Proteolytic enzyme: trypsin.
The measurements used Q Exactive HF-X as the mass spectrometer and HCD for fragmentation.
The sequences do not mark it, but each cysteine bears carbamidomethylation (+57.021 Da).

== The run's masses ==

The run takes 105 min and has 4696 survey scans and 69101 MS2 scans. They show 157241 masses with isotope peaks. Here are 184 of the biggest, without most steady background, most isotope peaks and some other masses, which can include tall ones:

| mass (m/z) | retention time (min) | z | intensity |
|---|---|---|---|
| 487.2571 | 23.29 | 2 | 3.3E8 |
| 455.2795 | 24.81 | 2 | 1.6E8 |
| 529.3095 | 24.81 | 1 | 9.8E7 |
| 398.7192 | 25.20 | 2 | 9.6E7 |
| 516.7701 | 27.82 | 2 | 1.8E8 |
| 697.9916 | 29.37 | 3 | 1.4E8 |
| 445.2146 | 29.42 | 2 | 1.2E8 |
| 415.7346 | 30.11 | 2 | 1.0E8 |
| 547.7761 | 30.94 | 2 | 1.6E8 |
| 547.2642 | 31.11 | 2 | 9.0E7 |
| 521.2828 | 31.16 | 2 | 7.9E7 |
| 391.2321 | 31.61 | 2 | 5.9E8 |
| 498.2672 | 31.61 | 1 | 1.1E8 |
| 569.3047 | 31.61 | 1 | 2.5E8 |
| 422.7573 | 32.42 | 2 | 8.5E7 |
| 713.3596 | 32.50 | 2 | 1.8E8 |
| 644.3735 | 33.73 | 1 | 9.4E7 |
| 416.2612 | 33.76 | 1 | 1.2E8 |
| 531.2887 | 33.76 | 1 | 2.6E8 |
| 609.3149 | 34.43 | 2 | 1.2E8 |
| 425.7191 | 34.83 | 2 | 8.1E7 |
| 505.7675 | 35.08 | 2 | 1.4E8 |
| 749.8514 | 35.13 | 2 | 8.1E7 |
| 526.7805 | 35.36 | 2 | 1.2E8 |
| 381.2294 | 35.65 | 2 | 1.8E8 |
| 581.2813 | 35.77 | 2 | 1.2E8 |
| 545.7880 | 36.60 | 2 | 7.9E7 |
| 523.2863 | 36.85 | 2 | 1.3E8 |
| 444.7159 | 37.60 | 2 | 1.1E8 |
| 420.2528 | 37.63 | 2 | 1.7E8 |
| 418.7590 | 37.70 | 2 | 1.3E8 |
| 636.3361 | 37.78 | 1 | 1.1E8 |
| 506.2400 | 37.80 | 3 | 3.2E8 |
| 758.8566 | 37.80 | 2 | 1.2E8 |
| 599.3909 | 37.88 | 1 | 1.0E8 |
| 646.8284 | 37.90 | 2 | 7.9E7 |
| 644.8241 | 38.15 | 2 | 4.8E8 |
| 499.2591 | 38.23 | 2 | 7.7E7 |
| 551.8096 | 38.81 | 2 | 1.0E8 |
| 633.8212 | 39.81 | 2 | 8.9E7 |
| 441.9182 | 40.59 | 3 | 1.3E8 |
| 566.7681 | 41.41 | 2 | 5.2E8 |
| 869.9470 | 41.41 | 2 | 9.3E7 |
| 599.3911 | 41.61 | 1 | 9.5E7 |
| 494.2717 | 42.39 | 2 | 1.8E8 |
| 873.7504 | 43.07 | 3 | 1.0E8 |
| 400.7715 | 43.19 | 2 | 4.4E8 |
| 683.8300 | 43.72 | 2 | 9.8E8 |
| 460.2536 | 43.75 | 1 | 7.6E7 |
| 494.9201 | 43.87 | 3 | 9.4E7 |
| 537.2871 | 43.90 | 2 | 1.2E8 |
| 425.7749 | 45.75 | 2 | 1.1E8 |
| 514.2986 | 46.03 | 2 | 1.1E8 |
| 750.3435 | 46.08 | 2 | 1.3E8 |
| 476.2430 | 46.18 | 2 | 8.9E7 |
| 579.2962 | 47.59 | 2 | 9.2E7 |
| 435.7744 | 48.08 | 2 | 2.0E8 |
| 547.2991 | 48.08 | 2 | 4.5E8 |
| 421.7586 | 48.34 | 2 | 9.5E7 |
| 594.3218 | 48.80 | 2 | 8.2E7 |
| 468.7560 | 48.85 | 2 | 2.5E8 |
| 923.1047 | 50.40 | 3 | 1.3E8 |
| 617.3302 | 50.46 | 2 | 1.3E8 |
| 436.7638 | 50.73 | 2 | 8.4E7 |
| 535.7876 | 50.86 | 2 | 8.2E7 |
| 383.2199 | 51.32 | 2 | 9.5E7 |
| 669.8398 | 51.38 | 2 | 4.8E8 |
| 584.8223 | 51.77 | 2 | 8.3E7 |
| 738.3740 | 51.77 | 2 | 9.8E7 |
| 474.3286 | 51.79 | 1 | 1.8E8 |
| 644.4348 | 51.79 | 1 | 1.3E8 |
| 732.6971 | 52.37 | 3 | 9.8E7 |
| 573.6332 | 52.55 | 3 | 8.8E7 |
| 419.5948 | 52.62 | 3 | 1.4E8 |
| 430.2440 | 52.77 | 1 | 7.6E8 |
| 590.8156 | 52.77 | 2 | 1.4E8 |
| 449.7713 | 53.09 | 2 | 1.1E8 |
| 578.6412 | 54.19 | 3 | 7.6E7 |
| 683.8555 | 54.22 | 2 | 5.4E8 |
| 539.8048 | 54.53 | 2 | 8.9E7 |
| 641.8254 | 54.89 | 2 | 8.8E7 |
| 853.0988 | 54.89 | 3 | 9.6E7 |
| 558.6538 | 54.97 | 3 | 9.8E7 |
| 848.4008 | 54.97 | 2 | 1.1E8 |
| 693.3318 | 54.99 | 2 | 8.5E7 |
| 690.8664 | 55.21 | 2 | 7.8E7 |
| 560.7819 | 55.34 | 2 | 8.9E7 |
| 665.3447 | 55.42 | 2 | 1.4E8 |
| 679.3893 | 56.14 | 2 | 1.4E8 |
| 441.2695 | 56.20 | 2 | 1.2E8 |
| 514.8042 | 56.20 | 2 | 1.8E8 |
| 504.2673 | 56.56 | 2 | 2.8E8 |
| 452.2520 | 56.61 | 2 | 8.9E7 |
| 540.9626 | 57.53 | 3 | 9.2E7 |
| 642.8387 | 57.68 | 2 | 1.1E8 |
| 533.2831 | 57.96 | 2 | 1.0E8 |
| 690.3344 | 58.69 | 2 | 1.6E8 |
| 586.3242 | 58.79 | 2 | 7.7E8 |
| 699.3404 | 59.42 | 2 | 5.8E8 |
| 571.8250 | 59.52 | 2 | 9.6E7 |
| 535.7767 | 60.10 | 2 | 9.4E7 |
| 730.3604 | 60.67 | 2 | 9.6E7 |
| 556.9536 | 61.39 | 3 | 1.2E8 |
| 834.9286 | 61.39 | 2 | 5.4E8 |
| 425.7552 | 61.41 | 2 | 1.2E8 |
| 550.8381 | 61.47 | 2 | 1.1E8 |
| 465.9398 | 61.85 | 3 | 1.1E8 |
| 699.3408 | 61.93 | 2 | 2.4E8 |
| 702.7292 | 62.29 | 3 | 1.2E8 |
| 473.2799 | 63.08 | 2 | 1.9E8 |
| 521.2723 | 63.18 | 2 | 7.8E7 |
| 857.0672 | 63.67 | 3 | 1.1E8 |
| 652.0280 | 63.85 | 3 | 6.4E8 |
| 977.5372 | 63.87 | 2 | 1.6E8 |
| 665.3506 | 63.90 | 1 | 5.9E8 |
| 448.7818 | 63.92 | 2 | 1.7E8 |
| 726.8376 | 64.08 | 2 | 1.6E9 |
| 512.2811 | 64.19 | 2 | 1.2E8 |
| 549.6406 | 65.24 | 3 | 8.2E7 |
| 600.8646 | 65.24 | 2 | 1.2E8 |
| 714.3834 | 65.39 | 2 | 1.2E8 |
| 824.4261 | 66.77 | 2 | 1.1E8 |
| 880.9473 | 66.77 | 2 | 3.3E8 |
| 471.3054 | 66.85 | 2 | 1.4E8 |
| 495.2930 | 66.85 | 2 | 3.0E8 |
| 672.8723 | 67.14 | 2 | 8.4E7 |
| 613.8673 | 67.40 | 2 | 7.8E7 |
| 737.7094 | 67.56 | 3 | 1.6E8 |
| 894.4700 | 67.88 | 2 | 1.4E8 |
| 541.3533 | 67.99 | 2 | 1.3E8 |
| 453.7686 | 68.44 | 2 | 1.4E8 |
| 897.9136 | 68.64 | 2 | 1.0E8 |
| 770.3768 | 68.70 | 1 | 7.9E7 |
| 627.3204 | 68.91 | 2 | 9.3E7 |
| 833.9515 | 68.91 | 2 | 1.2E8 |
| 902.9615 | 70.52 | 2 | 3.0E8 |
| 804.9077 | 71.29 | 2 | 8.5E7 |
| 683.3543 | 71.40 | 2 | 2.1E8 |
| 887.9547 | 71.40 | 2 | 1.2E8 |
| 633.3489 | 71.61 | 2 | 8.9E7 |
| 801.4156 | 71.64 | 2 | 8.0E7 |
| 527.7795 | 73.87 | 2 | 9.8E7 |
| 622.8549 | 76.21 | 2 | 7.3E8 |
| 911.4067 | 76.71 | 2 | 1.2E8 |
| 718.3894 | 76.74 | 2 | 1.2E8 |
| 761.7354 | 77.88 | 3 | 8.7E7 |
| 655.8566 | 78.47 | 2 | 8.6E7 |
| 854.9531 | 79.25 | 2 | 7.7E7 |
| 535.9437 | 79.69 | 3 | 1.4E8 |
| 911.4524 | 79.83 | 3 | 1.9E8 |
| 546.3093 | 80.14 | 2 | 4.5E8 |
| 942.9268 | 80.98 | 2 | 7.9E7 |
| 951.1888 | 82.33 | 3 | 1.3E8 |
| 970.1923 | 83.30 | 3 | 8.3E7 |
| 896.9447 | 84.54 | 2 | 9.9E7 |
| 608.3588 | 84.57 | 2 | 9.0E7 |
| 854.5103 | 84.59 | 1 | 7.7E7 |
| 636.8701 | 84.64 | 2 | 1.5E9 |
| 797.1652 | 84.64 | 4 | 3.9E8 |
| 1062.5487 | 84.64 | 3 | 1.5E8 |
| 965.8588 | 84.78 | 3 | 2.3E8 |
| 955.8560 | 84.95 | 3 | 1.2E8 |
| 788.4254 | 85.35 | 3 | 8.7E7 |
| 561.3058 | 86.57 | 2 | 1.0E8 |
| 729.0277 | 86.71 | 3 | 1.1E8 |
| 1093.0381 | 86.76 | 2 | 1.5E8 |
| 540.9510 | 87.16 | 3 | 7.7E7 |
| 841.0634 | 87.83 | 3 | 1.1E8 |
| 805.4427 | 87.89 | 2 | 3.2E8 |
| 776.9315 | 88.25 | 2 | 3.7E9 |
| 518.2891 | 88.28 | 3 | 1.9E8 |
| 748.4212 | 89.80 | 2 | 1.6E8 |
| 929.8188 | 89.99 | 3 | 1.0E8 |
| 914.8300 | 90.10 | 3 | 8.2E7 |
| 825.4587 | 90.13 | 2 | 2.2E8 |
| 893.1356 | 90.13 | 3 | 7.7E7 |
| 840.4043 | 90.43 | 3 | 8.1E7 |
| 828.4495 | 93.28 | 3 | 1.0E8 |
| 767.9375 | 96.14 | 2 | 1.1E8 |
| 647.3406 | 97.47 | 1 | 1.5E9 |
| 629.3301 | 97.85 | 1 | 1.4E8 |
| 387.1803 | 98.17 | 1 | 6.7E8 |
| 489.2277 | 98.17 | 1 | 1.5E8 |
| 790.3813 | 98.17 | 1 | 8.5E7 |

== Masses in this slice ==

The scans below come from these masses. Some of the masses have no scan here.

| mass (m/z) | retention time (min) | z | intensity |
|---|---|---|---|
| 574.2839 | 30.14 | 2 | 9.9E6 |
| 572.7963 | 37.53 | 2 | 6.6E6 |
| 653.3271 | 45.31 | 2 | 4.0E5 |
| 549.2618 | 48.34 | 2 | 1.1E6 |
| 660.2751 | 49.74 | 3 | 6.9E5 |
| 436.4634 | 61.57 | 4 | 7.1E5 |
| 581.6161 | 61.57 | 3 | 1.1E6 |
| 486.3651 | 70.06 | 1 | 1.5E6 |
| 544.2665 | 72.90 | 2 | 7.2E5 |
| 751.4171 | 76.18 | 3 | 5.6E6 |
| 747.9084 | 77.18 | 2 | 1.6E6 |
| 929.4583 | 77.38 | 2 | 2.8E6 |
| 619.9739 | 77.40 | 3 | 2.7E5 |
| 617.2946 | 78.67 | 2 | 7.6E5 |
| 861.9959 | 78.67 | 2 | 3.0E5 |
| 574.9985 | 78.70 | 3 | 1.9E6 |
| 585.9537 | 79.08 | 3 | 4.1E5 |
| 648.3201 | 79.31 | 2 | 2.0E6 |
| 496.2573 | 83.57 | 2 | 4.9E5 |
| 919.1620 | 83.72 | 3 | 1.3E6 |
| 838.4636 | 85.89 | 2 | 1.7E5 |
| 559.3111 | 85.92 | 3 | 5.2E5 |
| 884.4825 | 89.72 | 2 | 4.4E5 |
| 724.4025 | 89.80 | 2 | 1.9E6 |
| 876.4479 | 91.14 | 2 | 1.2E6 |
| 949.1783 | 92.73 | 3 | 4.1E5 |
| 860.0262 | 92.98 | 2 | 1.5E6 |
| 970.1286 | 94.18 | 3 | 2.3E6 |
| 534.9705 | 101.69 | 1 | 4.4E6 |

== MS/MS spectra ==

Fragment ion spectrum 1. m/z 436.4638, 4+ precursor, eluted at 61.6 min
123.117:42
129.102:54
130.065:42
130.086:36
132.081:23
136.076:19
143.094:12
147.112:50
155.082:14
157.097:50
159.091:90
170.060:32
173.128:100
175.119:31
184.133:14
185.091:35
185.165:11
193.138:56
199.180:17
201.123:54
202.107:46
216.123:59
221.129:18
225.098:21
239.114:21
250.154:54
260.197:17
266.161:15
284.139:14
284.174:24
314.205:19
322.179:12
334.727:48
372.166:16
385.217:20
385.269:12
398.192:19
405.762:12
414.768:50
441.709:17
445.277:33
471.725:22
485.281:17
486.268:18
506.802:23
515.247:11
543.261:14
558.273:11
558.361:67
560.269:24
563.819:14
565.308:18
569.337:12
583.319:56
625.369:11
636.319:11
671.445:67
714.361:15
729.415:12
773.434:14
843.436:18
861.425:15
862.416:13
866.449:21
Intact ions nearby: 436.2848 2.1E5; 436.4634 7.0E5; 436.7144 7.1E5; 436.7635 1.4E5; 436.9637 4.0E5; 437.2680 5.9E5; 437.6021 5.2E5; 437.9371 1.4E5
Ions assigned: y1+ +K 147.112, y2+ +H 284.174, y3+ +T 385.217, y4+ +T 486.268, y5+ +P 583.319, y6+ +M 714.361, y7+ +F 861.425, y9++ +SH 543.261, y11++ +SV 636.319, b2+ +SP 185.091, b8++ 441.709, b9++ +F 515.247, y1-H2O+ 129.102, y1-NH3+ 130.086, y2-H2O+ 266.161, y5-H2O+ 565.308, a2+ 157.097, int SHF 372.166, imm W 159.091
Shortlist:
* SPWTSVSHFMPTTHK - 99%

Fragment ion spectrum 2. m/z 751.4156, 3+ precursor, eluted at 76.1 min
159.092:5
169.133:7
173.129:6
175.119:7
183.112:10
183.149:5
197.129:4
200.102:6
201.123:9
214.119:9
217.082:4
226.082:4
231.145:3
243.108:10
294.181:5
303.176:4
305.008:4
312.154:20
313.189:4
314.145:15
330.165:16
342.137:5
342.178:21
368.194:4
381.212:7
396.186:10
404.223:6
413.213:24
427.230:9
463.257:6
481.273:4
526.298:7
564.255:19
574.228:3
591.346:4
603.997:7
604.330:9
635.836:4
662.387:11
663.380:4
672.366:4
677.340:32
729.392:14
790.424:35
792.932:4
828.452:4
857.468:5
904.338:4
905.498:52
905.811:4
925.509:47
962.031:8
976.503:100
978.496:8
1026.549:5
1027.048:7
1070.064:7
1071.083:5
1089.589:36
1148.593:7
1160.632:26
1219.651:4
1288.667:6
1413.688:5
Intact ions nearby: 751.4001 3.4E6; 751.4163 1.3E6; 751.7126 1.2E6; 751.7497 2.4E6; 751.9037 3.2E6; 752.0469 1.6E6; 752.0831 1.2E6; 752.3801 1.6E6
Ions assigned: no assignments
Shortlist: no confident match

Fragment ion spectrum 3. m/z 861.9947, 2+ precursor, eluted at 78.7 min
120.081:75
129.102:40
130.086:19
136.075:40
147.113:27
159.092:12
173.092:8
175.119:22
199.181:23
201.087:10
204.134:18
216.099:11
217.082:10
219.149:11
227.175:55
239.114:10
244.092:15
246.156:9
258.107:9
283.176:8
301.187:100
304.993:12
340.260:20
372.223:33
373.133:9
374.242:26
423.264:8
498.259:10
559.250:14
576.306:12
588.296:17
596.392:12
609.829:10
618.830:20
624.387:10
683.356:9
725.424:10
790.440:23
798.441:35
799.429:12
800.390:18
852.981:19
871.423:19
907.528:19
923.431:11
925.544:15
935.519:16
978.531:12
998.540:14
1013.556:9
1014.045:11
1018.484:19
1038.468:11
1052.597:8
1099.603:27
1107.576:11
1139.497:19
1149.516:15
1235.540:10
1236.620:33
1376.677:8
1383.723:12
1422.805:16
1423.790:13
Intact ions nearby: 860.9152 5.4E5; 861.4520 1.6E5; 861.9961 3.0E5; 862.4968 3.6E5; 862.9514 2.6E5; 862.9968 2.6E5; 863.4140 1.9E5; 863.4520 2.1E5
Ions assigned: y1+ +K 147.113, y2+ +G 204.134, y3+ +P 301.187, y4+ +A 372.223, y6+ +SE 588.296, y8+ +PI 798.441, y10+ +SL 998.540, y11+ +T 1099.603, y12++ +H 618.830, y13+ +F 1383.723, b2+ +LL 227.175, b3+ +I 340.260, b5+ +FH 624.387, b6+ +T 725.424, b8+ +SL 925.544, b13+ 1422.805, y1-H2O+ 129.102, y1-NH3+ 130.086, y3-H2O+ 283.176, y12-H2O++ 609.829, y13-H2O++ 683.356, b8-H2O+ 907.528, a2+ 199.181, a5+ 596.392, precursor-H2O++ 852.981, int EA-CO 173.092, int EA 201.087, int SE 217.082, int HT 239.114, int LIF 374.242, int PISEA 498.259, imm F 120.081
Shortlist:
* LLIFHTSLPISEAPGK - 99%

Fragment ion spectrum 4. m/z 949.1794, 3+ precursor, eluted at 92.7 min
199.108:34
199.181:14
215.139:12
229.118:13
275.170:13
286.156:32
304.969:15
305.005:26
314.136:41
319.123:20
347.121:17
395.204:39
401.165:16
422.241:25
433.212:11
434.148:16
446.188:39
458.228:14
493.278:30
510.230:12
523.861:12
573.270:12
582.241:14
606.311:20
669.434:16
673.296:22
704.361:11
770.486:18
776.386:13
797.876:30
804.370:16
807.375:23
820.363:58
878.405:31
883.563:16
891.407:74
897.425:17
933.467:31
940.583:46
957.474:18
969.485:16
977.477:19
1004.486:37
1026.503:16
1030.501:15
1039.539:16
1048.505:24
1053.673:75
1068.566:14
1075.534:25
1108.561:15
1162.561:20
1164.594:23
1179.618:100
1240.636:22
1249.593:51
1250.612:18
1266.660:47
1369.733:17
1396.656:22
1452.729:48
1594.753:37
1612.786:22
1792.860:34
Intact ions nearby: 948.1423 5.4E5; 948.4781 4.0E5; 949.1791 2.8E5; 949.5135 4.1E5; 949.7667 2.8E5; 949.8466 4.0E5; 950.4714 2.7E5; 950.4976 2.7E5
Ions assigned: y3+ +GYR 395.204, y4+ +D 510.230, y5+ +Y 673.296, y6+ +F 820.363, y7+ +A 891.407, y8+ +L 1004.486, y9+ +A 1075.534, y10+ +S 1162.561, y11+ +S 1249.593, y12+ +F 1396.656, y14+ +PT 1594.753, y14++ 797.876, y16+ +PT 1792.860, b7+ 669.434, b8+ +T 770.486, b9+ +L 883.563, b10+ +G 940.583, b11+ +I 1053.673, y10-NH3++ 573.270, int PTFS 433.212
Shortlist:
* KVVATAVTLGIPTPTFSSALAFYDGYR - 99%

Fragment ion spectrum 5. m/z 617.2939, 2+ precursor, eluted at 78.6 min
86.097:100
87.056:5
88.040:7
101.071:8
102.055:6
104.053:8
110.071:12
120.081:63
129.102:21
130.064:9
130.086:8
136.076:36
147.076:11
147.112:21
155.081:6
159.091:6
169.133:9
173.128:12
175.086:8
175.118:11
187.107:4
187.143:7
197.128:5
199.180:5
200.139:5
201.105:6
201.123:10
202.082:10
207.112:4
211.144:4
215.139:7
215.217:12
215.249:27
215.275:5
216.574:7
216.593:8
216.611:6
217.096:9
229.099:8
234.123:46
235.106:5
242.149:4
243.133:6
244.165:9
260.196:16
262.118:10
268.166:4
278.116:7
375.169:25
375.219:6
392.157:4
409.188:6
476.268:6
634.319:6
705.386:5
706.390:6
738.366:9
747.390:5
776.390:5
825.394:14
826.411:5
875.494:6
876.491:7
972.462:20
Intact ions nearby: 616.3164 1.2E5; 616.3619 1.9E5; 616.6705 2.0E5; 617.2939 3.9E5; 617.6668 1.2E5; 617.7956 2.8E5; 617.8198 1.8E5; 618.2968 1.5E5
Ions assigned: y1+ +K 147.112, y2+ +L 260.196, y3+ +D 375.219, y4+ +T 476.268, y6+ +FD 738.366, y7+ +S 825.394, y8+ +F 972.462, b2+ +NF 262.118, b3+ +F 409.188, y1-H2O+ 129.102, y1-NH3+ 130.086, b3-NH3+ 392.157, a1+ 87.056, a2+ 234.123, int FS-CO 207.112, int FS-H2O 217.096, int FS 235.106, imm L/I 86.097, imm D 88.040, imm F 120.081
Shortlist:
* NFFSFDTDLK - 99%

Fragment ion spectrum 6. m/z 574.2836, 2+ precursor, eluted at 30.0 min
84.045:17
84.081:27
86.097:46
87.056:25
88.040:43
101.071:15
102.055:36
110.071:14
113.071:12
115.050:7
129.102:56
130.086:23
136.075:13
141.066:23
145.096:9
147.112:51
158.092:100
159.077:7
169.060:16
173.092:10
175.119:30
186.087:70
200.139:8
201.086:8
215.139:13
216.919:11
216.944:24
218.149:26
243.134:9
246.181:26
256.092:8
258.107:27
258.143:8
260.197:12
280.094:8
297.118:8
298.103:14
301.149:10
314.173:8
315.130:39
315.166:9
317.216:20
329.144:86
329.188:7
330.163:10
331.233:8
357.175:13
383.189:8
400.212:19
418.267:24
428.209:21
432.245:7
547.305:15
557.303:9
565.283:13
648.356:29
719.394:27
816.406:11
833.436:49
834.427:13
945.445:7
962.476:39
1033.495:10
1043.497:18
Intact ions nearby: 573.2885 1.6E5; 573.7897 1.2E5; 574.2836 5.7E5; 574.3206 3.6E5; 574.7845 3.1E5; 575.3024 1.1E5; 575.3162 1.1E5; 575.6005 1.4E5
Ions assigned: y1+ +K 147.112, y2+ +A 218.149, y3+ +L 331.233, y4+ +S 418.267, y5+ +E 547.305, y6+ +T 648.356, y7+ +A 719.394, y8+ +N 833.436, y9+ +E 962.476, b2+ +NA 186.087, b3+ +E 315.130, y1-H2O+ 129.102, y1-NH3+ 130.086, y2-H2O+ 200.139, y8-NH3+ 816.406, y9-NH3+ 945.445, b2-NH3+ 169.060, b3-H2O+ 297.118, b3-NH3+ 298.103, a1+ 87.056, a2+ 158.092, precursor-H2O++ 565.283, int AT-CO 145.096, int AT 173.092, int AE 201.086, int ESL 330.163, imm E-H2O 84.045, imm K-NH3 84.081, imm L/I 86.097, imm E 102.055
Shortlist:
* NAENATESLAK - 99%

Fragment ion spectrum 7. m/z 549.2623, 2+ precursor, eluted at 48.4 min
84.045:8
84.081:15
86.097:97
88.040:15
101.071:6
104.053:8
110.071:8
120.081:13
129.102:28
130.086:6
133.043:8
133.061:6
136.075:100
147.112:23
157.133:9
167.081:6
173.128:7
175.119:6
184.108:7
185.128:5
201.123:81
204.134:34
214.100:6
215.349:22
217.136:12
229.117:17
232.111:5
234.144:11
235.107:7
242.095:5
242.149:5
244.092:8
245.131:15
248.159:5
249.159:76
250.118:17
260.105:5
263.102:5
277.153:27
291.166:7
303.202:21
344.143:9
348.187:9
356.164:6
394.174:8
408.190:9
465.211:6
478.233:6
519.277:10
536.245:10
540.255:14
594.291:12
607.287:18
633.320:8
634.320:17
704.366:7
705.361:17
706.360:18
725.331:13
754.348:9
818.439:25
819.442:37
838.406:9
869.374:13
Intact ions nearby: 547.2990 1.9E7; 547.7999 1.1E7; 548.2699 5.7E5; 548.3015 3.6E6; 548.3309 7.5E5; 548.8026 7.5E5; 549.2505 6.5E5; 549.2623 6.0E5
Ions assigned: y1+ +K 147.112, y2+ +T 248.159, y3+ +C 408.190, y5+ +SV 594.291, y6+ +M 725.331, y7+ +L 838.406, b2+ +QM 260.105, y1-H2O+ 129.102, y1-NH3+ 130.086, b2-H2O+ 242.095, b3-NH3+ 356.164, a1+ 101.071, a2+ 232.111, precursor-H2O++ 540.255, imm Q-NH3 84.045, imm K-NH3 84.081, imm L/I 86.097, imm M 104.053, imm C(cam) 133.043
Shortlist:
* QMLMSVCTK - 90%

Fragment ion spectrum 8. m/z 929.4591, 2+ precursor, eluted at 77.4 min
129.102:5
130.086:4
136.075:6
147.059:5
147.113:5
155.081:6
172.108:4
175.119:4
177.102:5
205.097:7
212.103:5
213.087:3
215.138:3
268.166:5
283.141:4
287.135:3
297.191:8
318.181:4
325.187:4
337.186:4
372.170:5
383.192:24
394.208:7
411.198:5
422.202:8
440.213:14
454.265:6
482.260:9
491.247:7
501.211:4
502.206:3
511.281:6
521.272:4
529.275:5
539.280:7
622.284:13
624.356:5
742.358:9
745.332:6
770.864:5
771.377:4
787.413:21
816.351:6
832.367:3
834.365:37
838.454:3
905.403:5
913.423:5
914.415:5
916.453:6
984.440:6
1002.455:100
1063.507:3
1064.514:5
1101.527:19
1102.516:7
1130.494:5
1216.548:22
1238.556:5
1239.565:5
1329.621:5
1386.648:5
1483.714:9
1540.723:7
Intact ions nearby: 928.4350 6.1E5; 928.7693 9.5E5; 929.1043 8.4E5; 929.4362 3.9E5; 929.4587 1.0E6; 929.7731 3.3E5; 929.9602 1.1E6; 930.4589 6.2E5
Ions assigned: y1+ +K 147.113, y5+ 491.247, y6+ +M 622.284, y8+ +PD 834.365, y9+ +A 905.403, y10+ +P 1002.455, y11+ +V 1101.527, y12+ +D 1216.548, y13+ +L 1329.621, y14+ +G 1386.648, y15+ +P 1483.714, y15++ 742.358, y16+ +G 1540.723, y16++ 770.864, b2+ +GF 205.097, b3+ +I 318.181, b6+ +GPG 529.275, y1-H2O+ 129.102, y1-NH3+ 130.086, y8-H2O+ 816.351, y10-H2O+ 984.440, b7-H2O+ 624.356, b9-H2O+ 838.454, a2+ 177.102, int GP 155.081, int GPG 212.103, int PD 213.087, int IGP 268.166, int IGPG 325.187, int PGLD 383.192, int PGLDV 482.260
Shortlist:
* GFIGPGLDVPAPDMGTGEK - 99%

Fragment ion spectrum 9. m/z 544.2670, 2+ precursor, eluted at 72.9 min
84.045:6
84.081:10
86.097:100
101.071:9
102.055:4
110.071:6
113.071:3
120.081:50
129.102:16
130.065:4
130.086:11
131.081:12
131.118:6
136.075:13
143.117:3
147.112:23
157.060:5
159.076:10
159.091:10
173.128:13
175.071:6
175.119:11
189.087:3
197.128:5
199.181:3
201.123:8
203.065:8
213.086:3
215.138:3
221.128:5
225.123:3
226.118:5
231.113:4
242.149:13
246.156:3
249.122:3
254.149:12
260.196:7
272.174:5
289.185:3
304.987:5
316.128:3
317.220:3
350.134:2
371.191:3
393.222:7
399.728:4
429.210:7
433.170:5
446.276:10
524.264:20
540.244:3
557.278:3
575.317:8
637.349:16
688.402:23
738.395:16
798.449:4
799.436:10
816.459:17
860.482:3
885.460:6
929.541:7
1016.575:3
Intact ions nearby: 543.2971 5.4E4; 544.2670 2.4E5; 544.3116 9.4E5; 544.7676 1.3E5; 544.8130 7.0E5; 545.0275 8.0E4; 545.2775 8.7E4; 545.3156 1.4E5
Ions assigned: y1+ +R 175.119, y2+ +A 246.156, y3+ +F 393.222, y4+ +M 524.264, y5+ +I 637.349, y6+ +T 738.395, y7+ +F 885.460, b2+ +SD 203.065, b3+ +F 350.134, b4-H2O+ 433.170, a2+ 175.071, int TI-H2O 197.128, int TI 215.138, int FT-CO 221.128, int FT-H2O 231.113, int FT 249.122, imm L/I 86.097, imm F 120.081
Shortlist:
* SDFTIMFAR - 99%

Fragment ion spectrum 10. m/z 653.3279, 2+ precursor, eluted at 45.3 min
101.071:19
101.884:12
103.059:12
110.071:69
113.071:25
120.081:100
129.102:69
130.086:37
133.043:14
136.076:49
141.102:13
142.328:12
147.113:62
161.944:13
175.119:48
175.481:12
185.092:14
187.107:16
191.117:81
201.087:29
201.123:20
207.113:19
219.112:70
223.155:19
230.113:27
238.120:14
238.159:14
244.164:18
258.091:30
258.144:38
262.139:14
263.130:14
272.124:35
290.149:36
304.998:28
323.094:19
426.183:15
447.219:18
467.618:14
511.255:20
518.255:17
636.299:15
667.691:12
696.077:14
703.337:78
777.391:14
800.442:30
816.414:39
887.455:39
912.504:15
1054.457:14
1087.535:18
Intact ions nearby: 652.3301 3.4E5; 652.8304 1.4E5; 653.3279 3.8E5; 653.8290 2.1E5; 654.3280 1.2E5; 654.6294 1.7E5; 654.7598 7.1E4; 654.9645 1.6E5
Ions assigned: y1+ +K 147.113, y2+ +D 262.139, y4+ +NA 447.219, y5+ +A 518.255, y7+ +GQ 703.337, y8+ +L 816.414, y9+ +A 887.455, y11+ +AE 1087.535, b2+ +AF 219.112, b3+ +A 290.149, y1-H2O+ 129.102, y1-NH3+ 130.086, a2+ 191.117, int AE 201.087, int AEA 272.124, imm Q 101.071, imm F 120.081
Shortlist:
* AFAEALGQANADK - 99%

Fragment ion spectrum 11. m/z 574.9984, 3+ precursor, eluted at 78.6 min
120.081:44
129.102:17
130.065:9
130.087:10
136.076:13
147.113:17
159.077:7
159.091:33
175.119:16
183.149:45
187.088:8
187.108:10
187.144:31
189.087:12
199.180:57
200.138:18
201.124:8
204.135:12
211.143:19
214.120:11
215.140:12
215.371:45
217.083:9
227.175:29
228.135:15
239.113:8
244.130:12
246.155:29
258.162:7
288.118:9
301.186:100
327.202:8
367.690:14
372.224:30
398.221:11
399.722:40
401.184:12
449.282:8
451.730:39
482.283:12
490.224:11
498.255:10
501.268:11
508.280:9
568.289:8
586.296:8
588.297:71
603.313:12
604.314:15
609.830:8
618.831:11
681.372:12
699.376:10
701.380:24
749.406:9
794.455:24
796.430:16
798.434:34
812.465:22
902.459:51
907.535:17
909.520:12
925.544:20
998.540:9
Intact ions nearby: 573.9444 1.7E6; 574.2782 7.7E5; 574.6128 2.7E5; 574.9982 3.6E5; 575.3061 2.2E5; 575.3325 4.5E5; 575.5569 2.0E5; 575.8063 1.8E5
Same neutral mass as scan 3, at another charge and at about the same time. Recurring here: that scan's y1+, y2+, y3+, y4+, y6+, y8+, y10+ and y12++.
Ions assigned: y1+ +K 147.113, y2+ +G 204.135, y3+ +P 301.186, y4+ +A 372.224, y5+ +E 501.268, y6+ +S 588.297, y7+ +I 701.380, y8+ +P 798.434, y8++ 399.722, y10+ +SL 998.540, y12++ +HT 618.831, b2+ +LL 227.175, b7+ 812.465, b8+ +L 925.544, y1-H2O+ 129.102, y1-NH3+ 130.087, y2-NH3+ 187.108, y12-H2O++ 609.830, b7-H2O+ 794.455, b8-H2O+ 907.535, a2+ 199.180, int LP-CO 183.149, int TS 189.087, int SL 201.124, int LP 211.143, int SE 217.083, int HT 239.113, int SEA 288.118, int IFH 398.221, int PISEA 498.255, imm F 120.081
Shortlist:
* LLIFHTSLPISEAPGK - 99%

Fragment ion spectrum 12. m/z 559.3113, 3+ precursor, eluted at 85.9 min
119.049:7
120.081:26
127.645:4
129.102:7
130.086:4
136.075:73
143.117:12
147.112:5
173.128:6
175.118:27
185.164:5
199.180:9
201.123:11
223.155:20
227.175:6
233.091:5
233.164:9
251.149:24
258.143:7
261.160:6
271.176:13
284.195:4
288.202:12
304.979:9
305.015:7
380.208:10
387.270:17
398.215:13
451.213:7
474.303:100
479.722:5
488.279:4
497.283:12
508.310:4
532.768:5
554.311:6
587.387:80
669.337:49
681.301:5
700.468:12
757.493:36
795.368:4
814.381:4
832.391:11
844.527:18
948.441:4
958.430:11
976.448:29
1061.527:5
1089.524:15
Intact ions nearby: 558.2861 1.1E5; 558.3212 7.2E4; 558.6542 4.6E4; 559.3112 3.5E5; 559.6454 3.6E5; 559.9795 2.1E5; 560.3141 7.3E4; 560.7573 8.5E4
Ions assigned: y1+ +R 175.118, y2+ +L 288.202, y3+ +V 387.270, y4+ +S 474.303, y5+ +I 587.387, y6+ +L 700.468, y7+ +G 757.493, y8+ +S 844.527, b2+ +HI 251.149, b3+ +F 398.215, b4+ +V 497.283, b5+ +G 554.311, b6+ +D 669.337, b7+ +Y 832.391, b9+ +SG 976.448, b10+ +L 1089.524, y2-NH3+ 271.176, b3-H2O+ 380.208, b7-H2O+ 814.381, b8-H2O++ 451.213, b9-H2O+ 958.430, b9-H2O++ 479.722, a2+ 223.155, int IS-CO 173.128, int LI-CO 199.180, int IS 201.123, int LI 227.175, int IF-CO 233.164, int SGL 258.143, int IF 261.160, int GLI 284.195, imm F 120.081, imm Y 136.075
Shortlist:
* HIFVGDYSGLISVLR - 99%

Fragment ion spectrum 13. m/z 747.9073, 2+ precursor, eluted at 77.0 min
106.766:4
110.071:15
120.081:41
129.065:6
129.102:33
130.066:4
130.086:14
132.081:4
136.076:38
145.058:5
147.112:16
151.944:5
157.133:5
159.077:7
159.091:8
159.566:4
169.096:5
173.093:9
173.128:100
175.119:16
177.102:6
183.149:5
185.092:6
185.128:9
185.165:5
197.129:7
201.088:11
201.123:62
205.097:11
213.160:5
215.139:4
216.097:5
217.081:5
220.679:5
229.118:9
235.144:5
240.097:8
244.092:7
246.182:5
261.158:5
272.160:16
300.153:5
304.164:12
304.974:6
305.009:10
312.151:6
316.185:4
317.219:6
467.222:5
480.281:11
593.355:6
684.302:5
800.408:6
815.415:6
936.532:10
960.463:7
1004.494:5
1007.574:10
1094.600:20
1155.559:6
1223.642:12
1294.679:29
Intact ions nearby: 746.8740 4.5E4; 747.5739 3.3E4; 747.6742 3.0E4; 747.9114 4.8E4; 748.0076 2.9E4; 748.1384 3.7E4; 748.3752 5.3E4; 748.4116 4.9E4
Ions assigned: y1+ +K 147.112, y2+ +V 246.182, y3+ +A 317.219, y4+ +Y 480.281, y5+ +L 593.355, y8+ +TEL 936.532, y9+ +A 1007.574, y10+ +S 1094.600, y11+ +E 1223.642, y12+ +A 1294.679, b2+ +TV 201.123, b3+ +A 272.160, y1-H2O+ 129.102, y1-NH3+ 130.086, a2+ 173.128, int SA 159.077, int AT 173.093, int AE 201.088, int ES 217.081, int VAE 300.153, imm Y 136.076
Shortlist:
* TVAESATELLYAVK - 99%

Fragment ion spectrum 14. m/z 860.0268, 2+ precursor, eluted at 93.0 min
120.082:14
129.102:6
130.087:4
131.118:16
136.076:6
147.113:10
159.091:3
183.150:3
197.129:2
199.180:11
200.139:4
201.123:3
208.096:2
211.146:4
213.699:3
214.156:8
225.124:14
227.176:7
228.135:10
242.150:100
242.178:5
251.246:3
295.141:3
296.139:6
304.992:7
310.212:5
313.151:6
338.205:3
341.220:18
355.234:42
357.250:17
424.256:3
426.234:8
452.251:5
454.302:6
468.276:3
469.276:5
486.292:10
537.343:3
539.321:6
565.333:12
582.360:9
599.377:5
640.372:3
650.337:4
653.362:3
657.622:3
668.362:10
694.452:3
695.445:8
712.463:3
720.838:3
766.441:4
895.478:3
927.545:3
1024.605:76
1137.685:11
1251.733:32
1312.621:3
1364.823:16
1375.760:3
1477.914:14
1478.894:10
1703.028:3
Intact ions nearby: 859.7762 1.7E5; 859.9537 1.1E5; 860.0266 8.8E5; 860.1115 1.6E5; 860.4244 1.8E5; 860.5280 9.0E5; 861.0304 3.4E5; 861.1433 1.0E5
Ions assigned: y1+ +K 147.113, y3+ +PL 357.250, y4+ +E 486.292, y5+ +I 599.377, y6+ +L 712.463, y8+ +SQ 927.545, y9+ +P 1024.605, y10+ +L 1137.685, y11+ +N 1251.733, y12+ +I 1364.823, b2+ +LQ 242.150, b3+ +I 355.234, b5+ +IN 582.360, b6+ +L 695.445, y1-H2O+ 129.102, y1-NH3+ 130.087, y6-H2O+ 694.452, b2-NH3+ 225.124, b3-NH3+ 338.205, b5-NH3+ 565.333, a2+ 214.156, int LP-CO 183.150, int II-CO 199.180, int IN-CO 200.139, int LP 211.146, int II 227.176, int IN 228.135, int PSQ-H2O 295.141, int PSQ 313.151, int IIN 341.220, int LPSQ 426.234, int IINL 454.302, int QIIN 469.276, int PSQLI 539.321, int PSQLIE 668.362
Shortlist:
* LQIINLPSQLIEPLK - 99%

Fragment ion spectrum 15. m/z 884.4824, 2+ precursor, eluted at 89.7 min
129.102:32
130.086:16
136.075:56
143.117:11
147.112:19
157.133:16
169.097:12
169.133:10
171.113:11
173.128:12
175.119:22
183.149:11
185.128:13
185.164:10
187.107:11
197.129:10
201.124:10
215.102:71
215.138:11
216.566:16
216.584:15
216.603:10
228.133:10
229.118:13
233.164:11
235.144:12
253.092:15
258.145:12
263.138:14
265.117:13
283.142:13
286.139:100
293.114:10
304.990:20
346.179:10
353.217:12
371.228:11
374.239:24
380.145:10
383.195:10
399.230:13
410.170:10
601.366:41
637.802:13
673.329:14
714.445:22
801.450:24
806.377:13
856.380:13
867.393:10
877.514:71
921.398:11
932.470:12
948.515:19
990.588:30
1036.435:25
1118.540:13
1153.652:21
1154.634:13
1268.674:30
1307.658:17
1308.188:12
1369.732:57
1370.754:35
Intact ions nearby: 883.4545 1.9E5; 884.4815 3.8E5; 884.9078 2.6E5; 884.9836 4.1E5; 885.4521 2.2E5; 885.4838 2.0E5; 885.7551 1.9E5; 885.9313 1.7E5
Ions assigned: y1+ +K 147.112, y4+ +AGV 374.239, y7+ +GGI 601.366, y8+ +L 714.445, y9+ +Y 877.514, y10+ +L 990.588, y11+ +Y 1153.652, y12+ +D 1268.674, y13+ +T 1369.732, b2+ +VD 215.102, b3+ +A 286.139, y1-H2O+ 129.102, y1-NH3+ 130.086, a2+ 187.107, a3+ 258.145, int LG-CO 143.117, int AI-CO 157.133, int LG 171.113, int AI 185.128, int IT-H2O 197.129, int IT 215.138, int LGG 228.133, int TDY 380.145, imm Y 136.075
Shortlist:
* VDAITDYLYLGGIAGVK - 99%

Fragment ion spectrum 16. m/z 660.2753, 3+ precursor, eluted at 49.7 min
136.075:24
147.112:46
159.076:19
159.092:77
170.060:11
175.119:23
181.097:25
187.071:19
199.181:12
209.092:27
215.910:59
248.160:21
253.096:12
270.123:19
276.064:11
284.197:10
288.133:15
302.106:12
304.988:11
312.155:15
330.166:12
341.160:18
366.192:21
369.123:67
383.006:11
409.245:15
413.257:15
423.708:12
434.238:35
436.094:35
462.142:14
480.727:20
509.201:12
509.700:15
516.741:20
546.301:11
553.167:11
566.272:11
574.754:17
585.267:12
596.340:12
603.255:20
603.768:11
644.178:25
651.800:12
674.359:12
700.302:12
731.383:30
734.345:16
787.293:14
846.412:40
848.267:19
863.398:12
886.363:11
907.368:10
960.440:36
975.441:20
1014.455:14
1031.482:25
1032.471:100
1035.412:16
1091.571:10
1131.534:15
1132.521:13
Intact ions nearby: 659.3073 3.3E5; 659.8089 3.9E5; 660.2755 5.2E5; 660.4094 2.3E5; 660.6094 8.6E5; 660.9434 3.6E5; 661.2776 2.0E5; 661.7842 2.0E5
Ions assigned: y1+ +K 147.112, y3+ +YV 409.245, y4+ +H 546.301, y6+ +AG 674.359, y7+ +G 731.383, y7++ 366.192, y8+ +D 846.412, y8++ 423.708, y9+ +E 975.441, y10+ +G 1032.471, y10++ 516.741, y11+ +V 1131.534, y11++ 566.272, b6+ 848.267, y10-H2O+ 1014.455, b2-H2O+ 209.092, b3-H2O+ 369.123, b5-H2O+ 644.178, int GE-CO 159.076, int GE 187.071, int CD 276.064, int CCD 436.094, int CDW 462.142, imm Y 136.075, imm W 159.092
Shortlist:
* EPCCDWVGEDGAGHYVK - 99%

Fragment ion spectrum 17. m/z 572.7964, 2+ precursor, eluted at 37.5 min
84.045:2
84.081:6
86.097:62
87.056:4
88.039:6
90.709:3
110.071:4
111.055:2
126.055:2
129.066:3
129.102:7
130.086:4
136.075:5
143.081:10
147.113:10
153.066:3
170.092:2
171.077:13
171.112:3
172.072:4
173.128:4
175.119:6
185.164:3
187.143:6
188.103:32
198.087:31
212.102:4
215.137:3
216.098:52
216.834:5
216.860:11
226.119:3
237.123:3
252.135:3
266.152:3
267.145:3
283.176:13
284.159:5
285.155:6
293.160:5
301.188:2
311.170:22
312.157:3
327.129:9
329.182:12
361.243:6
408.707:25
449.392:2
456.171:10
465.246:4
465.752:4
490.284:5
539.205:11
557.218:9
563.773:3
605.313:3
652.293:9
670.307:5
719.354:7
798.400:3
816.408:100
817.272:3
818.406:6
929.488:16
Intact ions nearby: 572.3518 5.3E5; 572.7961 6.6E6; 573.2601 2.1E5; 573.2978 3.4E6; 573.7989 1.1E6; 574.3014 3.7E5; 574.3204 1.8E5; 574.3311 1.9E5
Ions assigned: y1+ +K 147.113, y3+ +TI 361.243, y4+ +E 490.284, y5+ +D 605.313, y6+ +N 719.354, y7+ +P 816.408, y7++ 408.707, y8+ +L 929.488, y8++ 465.246, b2+ +NT 216.098, b3+ +L 329.182, y1-H2O+ 129.102, y1-NH3+ 130.086, y7-H2O+ 798.400, b2-H2O+ 198.087, b3-H2O+ 311.170, b3-NH3+ 312.157, a1+ 87.056, a2+ 188.103, a3+ 301.188, int TL-CO 187.143, int PN 212.102, int TL 215.137, int PND 327.129, int PNDE 456.171, int PNDET 557.218, int PNDETI 670.307, imm E-H2O 84.045, imm K-NH3 84.081, imm L/I 86.097, imm D 88.039, y8++ iso1 465.752
Shortlist:
* NTLPNDETIK - 99%

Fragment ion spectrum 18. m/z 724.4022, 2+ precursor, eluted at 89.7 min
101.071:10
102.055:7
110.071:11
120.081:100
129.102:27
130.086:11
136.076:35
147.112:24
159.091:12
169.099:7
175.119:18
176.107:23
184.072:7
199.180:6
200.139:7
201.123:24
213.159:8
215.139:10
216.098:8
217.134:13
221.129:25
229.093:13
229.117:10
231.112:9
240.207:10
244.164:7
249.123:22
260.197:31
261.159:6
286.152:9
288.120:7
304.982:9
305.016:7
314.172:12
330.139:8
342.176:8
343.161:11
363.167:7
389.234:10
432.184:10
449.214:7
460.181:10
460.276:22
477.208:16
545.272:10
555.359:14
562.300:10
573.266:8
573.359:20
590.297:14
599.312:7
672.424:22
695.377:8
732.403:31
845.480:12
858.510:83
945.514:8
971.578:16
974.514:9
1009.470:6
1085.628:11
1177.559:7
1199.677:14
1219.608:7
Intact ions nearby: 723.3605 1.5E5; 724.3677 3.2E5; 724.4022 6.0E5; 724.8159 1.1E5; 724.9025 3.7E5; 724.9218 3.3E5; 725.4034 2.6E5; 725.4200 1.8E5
Ions assigned: y1+ +K 147.112, y2+ +L 260.197, y3+ +E 389.234, y4+ +A 460.276, y5+ +L 573.359, y6+ +V 672.424, y7+ +W 858.510, y8+ +I 971.578, y9+ +N 1085.628, y10+ +N 1199.677, b2+ +FT 249.123, b3+ +N 363.167, b4+ +N 477.208, b5+ +I 590.297, y1-H2O+ 129.102, y1-NH3+ 130.086, b2-H2O+ 231.112, b4-NH3+ 460.181, b5-NH3+ 573.266, a2+ 221.129, a4+ 449.214, a5+ 562.300, int VL 213.159, int TN 216.098, int NN 229.093, int WV 286.152, int LAE 314.172, int TNN 330.139, int NNI 342.176, imm E 102.055, imm F 120.081, imm W 159.091
Shortlist:
* FTNNIWVLAELK - 99%

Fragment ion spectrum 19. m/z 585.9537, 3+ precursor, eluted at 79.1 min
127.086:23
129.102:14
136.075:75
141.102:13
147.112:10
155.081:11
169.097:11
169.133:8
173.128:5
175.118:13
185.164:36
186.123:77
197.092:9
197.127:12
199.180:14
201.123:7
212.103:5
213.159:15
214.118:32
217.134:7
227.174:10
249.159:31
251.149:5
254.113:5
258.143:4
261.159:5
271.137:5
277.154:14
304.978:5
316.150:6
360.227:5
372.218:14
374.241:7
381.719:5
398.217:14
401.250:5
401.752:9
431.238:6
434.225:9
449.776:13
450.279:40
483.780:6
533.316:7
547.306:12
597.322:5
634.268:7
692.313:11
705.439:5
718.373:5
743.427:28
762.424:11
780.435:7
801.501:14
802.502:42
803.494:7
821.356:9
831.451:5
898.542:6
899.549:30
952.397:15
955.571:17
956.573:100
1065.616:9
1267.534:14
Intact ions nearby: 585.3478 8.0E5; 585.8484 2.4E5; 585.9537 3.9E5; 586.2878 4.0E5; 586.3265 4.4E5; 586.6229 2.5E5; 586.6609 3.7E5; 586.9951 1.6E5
Ions assigned: y1+ +K 147.112, y3+ +HF 431.238, y5+ +TC 692.313, y6+ +E 821.356, y7+ +M 952.397, y10+ +SDL 1267.534, y10++ 634.268, b2+ +VL 213.159, y1-H2O+ 129.102, y2-NH3+ 277.154, a2+ 185.164, int LSD 316.150, imm Y 136.075
Shortlist:
* VLYLSDLMETCHFK - 99%

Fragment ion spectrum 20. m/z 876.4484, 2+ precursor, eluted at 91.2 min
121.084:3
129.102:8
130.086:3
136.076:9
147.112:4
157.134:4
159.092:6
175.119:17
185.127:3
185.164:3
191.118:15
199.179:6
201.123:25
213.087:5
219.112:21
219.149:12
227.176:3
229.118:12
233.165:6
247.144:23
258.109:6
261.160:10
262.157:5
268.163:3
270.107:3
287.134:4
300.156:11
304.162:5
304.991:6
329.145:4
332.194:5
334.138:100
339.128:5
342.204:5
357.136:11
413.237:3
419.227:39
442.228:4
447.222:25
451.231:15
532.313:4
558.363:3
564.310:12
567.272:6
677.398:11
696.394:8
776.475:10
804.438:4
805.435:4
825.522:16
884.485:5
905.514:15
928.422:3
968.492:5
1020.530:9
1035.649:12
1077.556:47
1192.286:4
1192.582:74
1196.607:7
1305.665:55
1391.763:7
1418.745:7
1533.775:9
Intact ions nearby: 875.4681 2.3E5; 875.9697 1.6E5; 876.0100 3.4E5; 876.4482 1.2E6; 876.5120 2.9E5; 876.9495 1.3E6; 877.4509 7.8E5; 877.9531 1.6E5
Ions assigned: y1+ +R 175.119, y2+ +E 304.162, y3+ +F 451.231, y4+ +L 564.310, y5+ +L 677.398, y7+ +EV 905.514, y8+ +D 1020.530, y9+ +G 1077.556, y10+ +D 1192.582, y11+ +I 1305.665, y12+ +I 1418.745, y13+ +D 1533.775, b2+ +FA 219.112, b3+ +D 334.138, b4+ +I 447.222, y2-NH3+ 287.134, a2+ 191.118, a4+ 419.227, int II-CO 199.179, int DI-CO 201.123, int II 227.176, int DI 229.118, int LF-CO 233.165, int LF 261.160, int ADI 300.156, int DII 342.204, int ADII 413.237
Shortlist:
* FADIIDGDEVLLFER - 99%

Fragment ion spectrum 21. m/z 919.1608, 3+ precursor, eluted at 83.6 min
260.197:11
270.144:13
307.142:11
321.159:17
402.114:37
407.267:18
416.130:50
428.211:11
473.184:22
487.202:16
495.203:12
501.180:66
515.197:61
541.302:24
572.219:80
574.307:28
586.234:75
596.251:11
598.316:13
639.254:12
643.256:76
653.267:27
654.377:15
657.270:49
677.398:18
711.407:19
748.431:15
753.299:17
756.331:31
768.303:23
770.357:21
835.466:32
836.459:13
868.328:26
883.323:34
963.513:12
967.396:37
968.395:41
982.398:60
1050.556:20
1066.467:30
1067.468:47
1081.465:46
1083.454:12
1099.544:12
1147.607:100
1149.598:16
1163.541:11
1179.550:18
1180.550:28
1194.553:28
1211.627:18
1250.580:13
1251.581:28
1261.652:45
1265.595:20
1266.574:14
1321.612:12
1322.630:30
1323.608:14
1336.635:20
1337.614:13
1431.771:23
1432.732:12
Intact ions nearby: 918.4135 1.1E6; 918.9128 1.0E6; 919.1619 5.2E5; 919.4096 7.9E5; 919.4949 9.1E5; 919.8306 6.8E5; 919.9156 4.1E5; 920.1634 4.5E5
Ions assigned: y2+ +LK 260.197, y3+ +F 407.267, y6+ +GNV 677.398, y7+ +A 748.431, y8+ +S 835.466, y9+ +Q 963.513, y10+ +S 1050.556, y11+ +P 1147.607, y11++ 574.307, y12+ +N 1261.652, y14+ +GI 1431.771, b7+ 598.316, b8+ +I 711.407, b13+ 1211.627, y23-H2O++ 1149.598, int PAT 270.144, int PATSA 428.211
Shortlist:
* VAPATSAIITNDGIGINPSQSAGNVFLK - 90%

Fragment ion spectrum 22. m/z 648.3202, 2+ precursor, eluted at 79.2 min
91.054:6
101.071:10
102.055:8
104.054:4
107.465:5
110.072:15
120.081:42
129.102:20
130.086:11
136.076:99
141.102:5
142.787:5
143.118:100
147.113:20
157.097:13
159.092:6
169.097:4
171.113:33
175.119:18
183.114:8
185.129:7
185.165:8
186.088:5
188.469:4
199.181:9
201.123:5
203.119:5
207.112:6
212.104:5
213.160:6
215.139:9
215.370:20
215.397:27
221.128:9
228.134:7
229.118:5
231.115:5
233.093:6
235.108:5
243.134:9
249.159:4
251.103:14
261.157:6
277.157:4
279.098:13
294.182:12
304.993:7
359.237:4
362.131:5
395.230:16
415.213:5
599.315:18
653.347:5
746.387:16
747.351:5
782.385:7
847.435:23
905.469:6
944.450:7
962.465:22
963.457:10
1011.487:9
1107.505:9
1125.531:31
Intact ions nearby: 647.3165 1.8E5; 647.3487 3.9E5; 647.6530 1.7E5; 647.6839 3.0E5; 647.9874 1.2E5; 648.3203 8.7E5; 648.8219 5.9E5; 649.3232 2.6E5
Ions assigned: y1+ +K 147.113, y2+ +F 294.182, y3+ +T 395.230, y5+ +GF 599.315, y6+ +F 746.387, y7+ +T 847.435, y8+ +D 962.465, y9+ +Y 1125.531, b2+ +AV 171.113, y1-H2O+ 129.102, y1-NH3+ 130.086, y2-NH3+ 277.157, y7-H2O++ 415.213, y8-H2O+ 944.450, y9-H2O+ 1107.505, a2+ 143.118, int YD-CO 251.103, int YD 279.098, imm F 120.081, imm Y 136.076
Shortlist:
* AVYDTFGFTFK - 99%

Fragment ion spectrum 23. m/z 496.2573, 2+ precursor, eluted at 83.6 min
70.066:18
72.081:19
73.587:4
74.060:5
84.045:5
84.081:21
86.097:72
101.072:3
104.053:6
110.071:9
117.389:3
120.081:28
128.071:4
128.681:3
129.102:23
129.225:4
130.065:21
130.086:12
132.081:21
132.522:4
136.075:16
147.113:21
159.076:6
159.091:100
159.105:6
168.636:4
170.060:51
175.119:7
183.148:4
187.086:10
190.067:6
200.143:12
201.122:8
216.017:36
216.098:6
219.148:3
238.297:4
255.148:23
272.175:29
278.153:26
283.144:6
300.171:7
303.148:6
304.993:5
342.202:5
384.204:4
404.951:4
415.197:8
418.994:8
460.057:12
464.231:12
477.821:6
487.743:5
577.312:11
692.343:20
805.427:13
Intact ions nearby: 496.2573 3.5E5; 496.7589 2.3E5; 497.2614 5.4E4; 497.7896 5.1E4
Ions assigned: y1+ +K 147.113, y2+ +M 278.153, y3+ +W 464.231, y4+ +L 577.312, y5+ +D 692.343, y6+ +L 805.427, b2+ +WL 300.171, b3+ +D 415.197, y1-H2O+ 129.102, y1-NH3+ 130.086, a2+ 272.175, precursor-NH3++ 487.743, int LDL 342.202, imm K-NH3 84.081, imm L/I 86.097, imm M 104.053, imm W 159.091
Shortlist:
* WLDLWMK - 99%

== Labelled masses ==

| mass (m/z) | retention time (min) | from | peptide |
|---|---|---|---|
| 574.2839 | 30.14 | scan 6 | NAENATESLAK |
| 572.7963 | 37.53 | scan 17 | NTLPNDETIK |
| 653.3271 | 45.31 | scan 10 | AFAEALGQANADK |
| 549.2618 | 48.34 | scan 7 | QMLMSVCTK |
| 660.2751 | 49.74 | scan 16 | EPCCDWVGEDGAGHYVK |
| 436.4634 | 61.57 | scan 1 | SPWTSVSHFMPTTHK |
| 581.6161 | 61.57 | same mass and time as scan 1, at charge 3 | SPWTSVSHFMPTTHK |
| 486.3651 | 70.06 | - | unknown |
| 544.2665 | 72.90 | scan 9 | SDFTIMFAR |
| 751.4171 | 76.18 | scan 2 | unknown |
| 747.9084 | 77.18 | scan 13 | TVAESATELLYAVK |
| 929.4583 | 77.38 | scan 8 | GFIGPGLDVPAPDMGTGEK |
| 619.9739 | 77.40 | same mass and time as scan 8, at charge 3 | GFIGPGLDVPAPDMGTGEK |
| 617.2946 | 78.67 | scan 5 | NFFSFDTDLK |
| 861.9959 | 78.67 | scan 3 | LLIFHTSLPISEAPGK |
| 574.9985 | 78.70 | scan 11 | LLIFHTSLPISEAPGK |
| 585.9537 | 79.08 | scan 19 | VLYLSDLMETCHFK |
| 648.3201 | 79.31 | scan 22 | AVYDTFGFTFK |
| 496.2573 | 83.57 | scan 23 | WLDLWMK |
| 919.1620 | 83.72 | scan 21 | VAPATSAIITNDGIGINPSQSAGNVFLK |
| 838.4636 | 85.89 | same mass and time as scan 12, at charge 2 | HIFVGDYSGLISVLR |
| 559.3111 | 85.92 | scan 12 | HIFVGDYSGLISVLR |
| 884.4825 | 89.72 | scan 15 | VDAITDYLYLGGIAGVK |
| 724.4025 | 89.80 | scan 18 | FTNNIWVLAELK |
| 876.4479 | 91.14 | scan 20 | FADIIDGDEVLLFER |
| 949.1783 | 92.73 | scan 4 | KVVATAVTLGIPTPTFSSALAFYDGYR |
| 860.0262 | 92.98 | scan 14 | LQIINLPSQLIEPLK |
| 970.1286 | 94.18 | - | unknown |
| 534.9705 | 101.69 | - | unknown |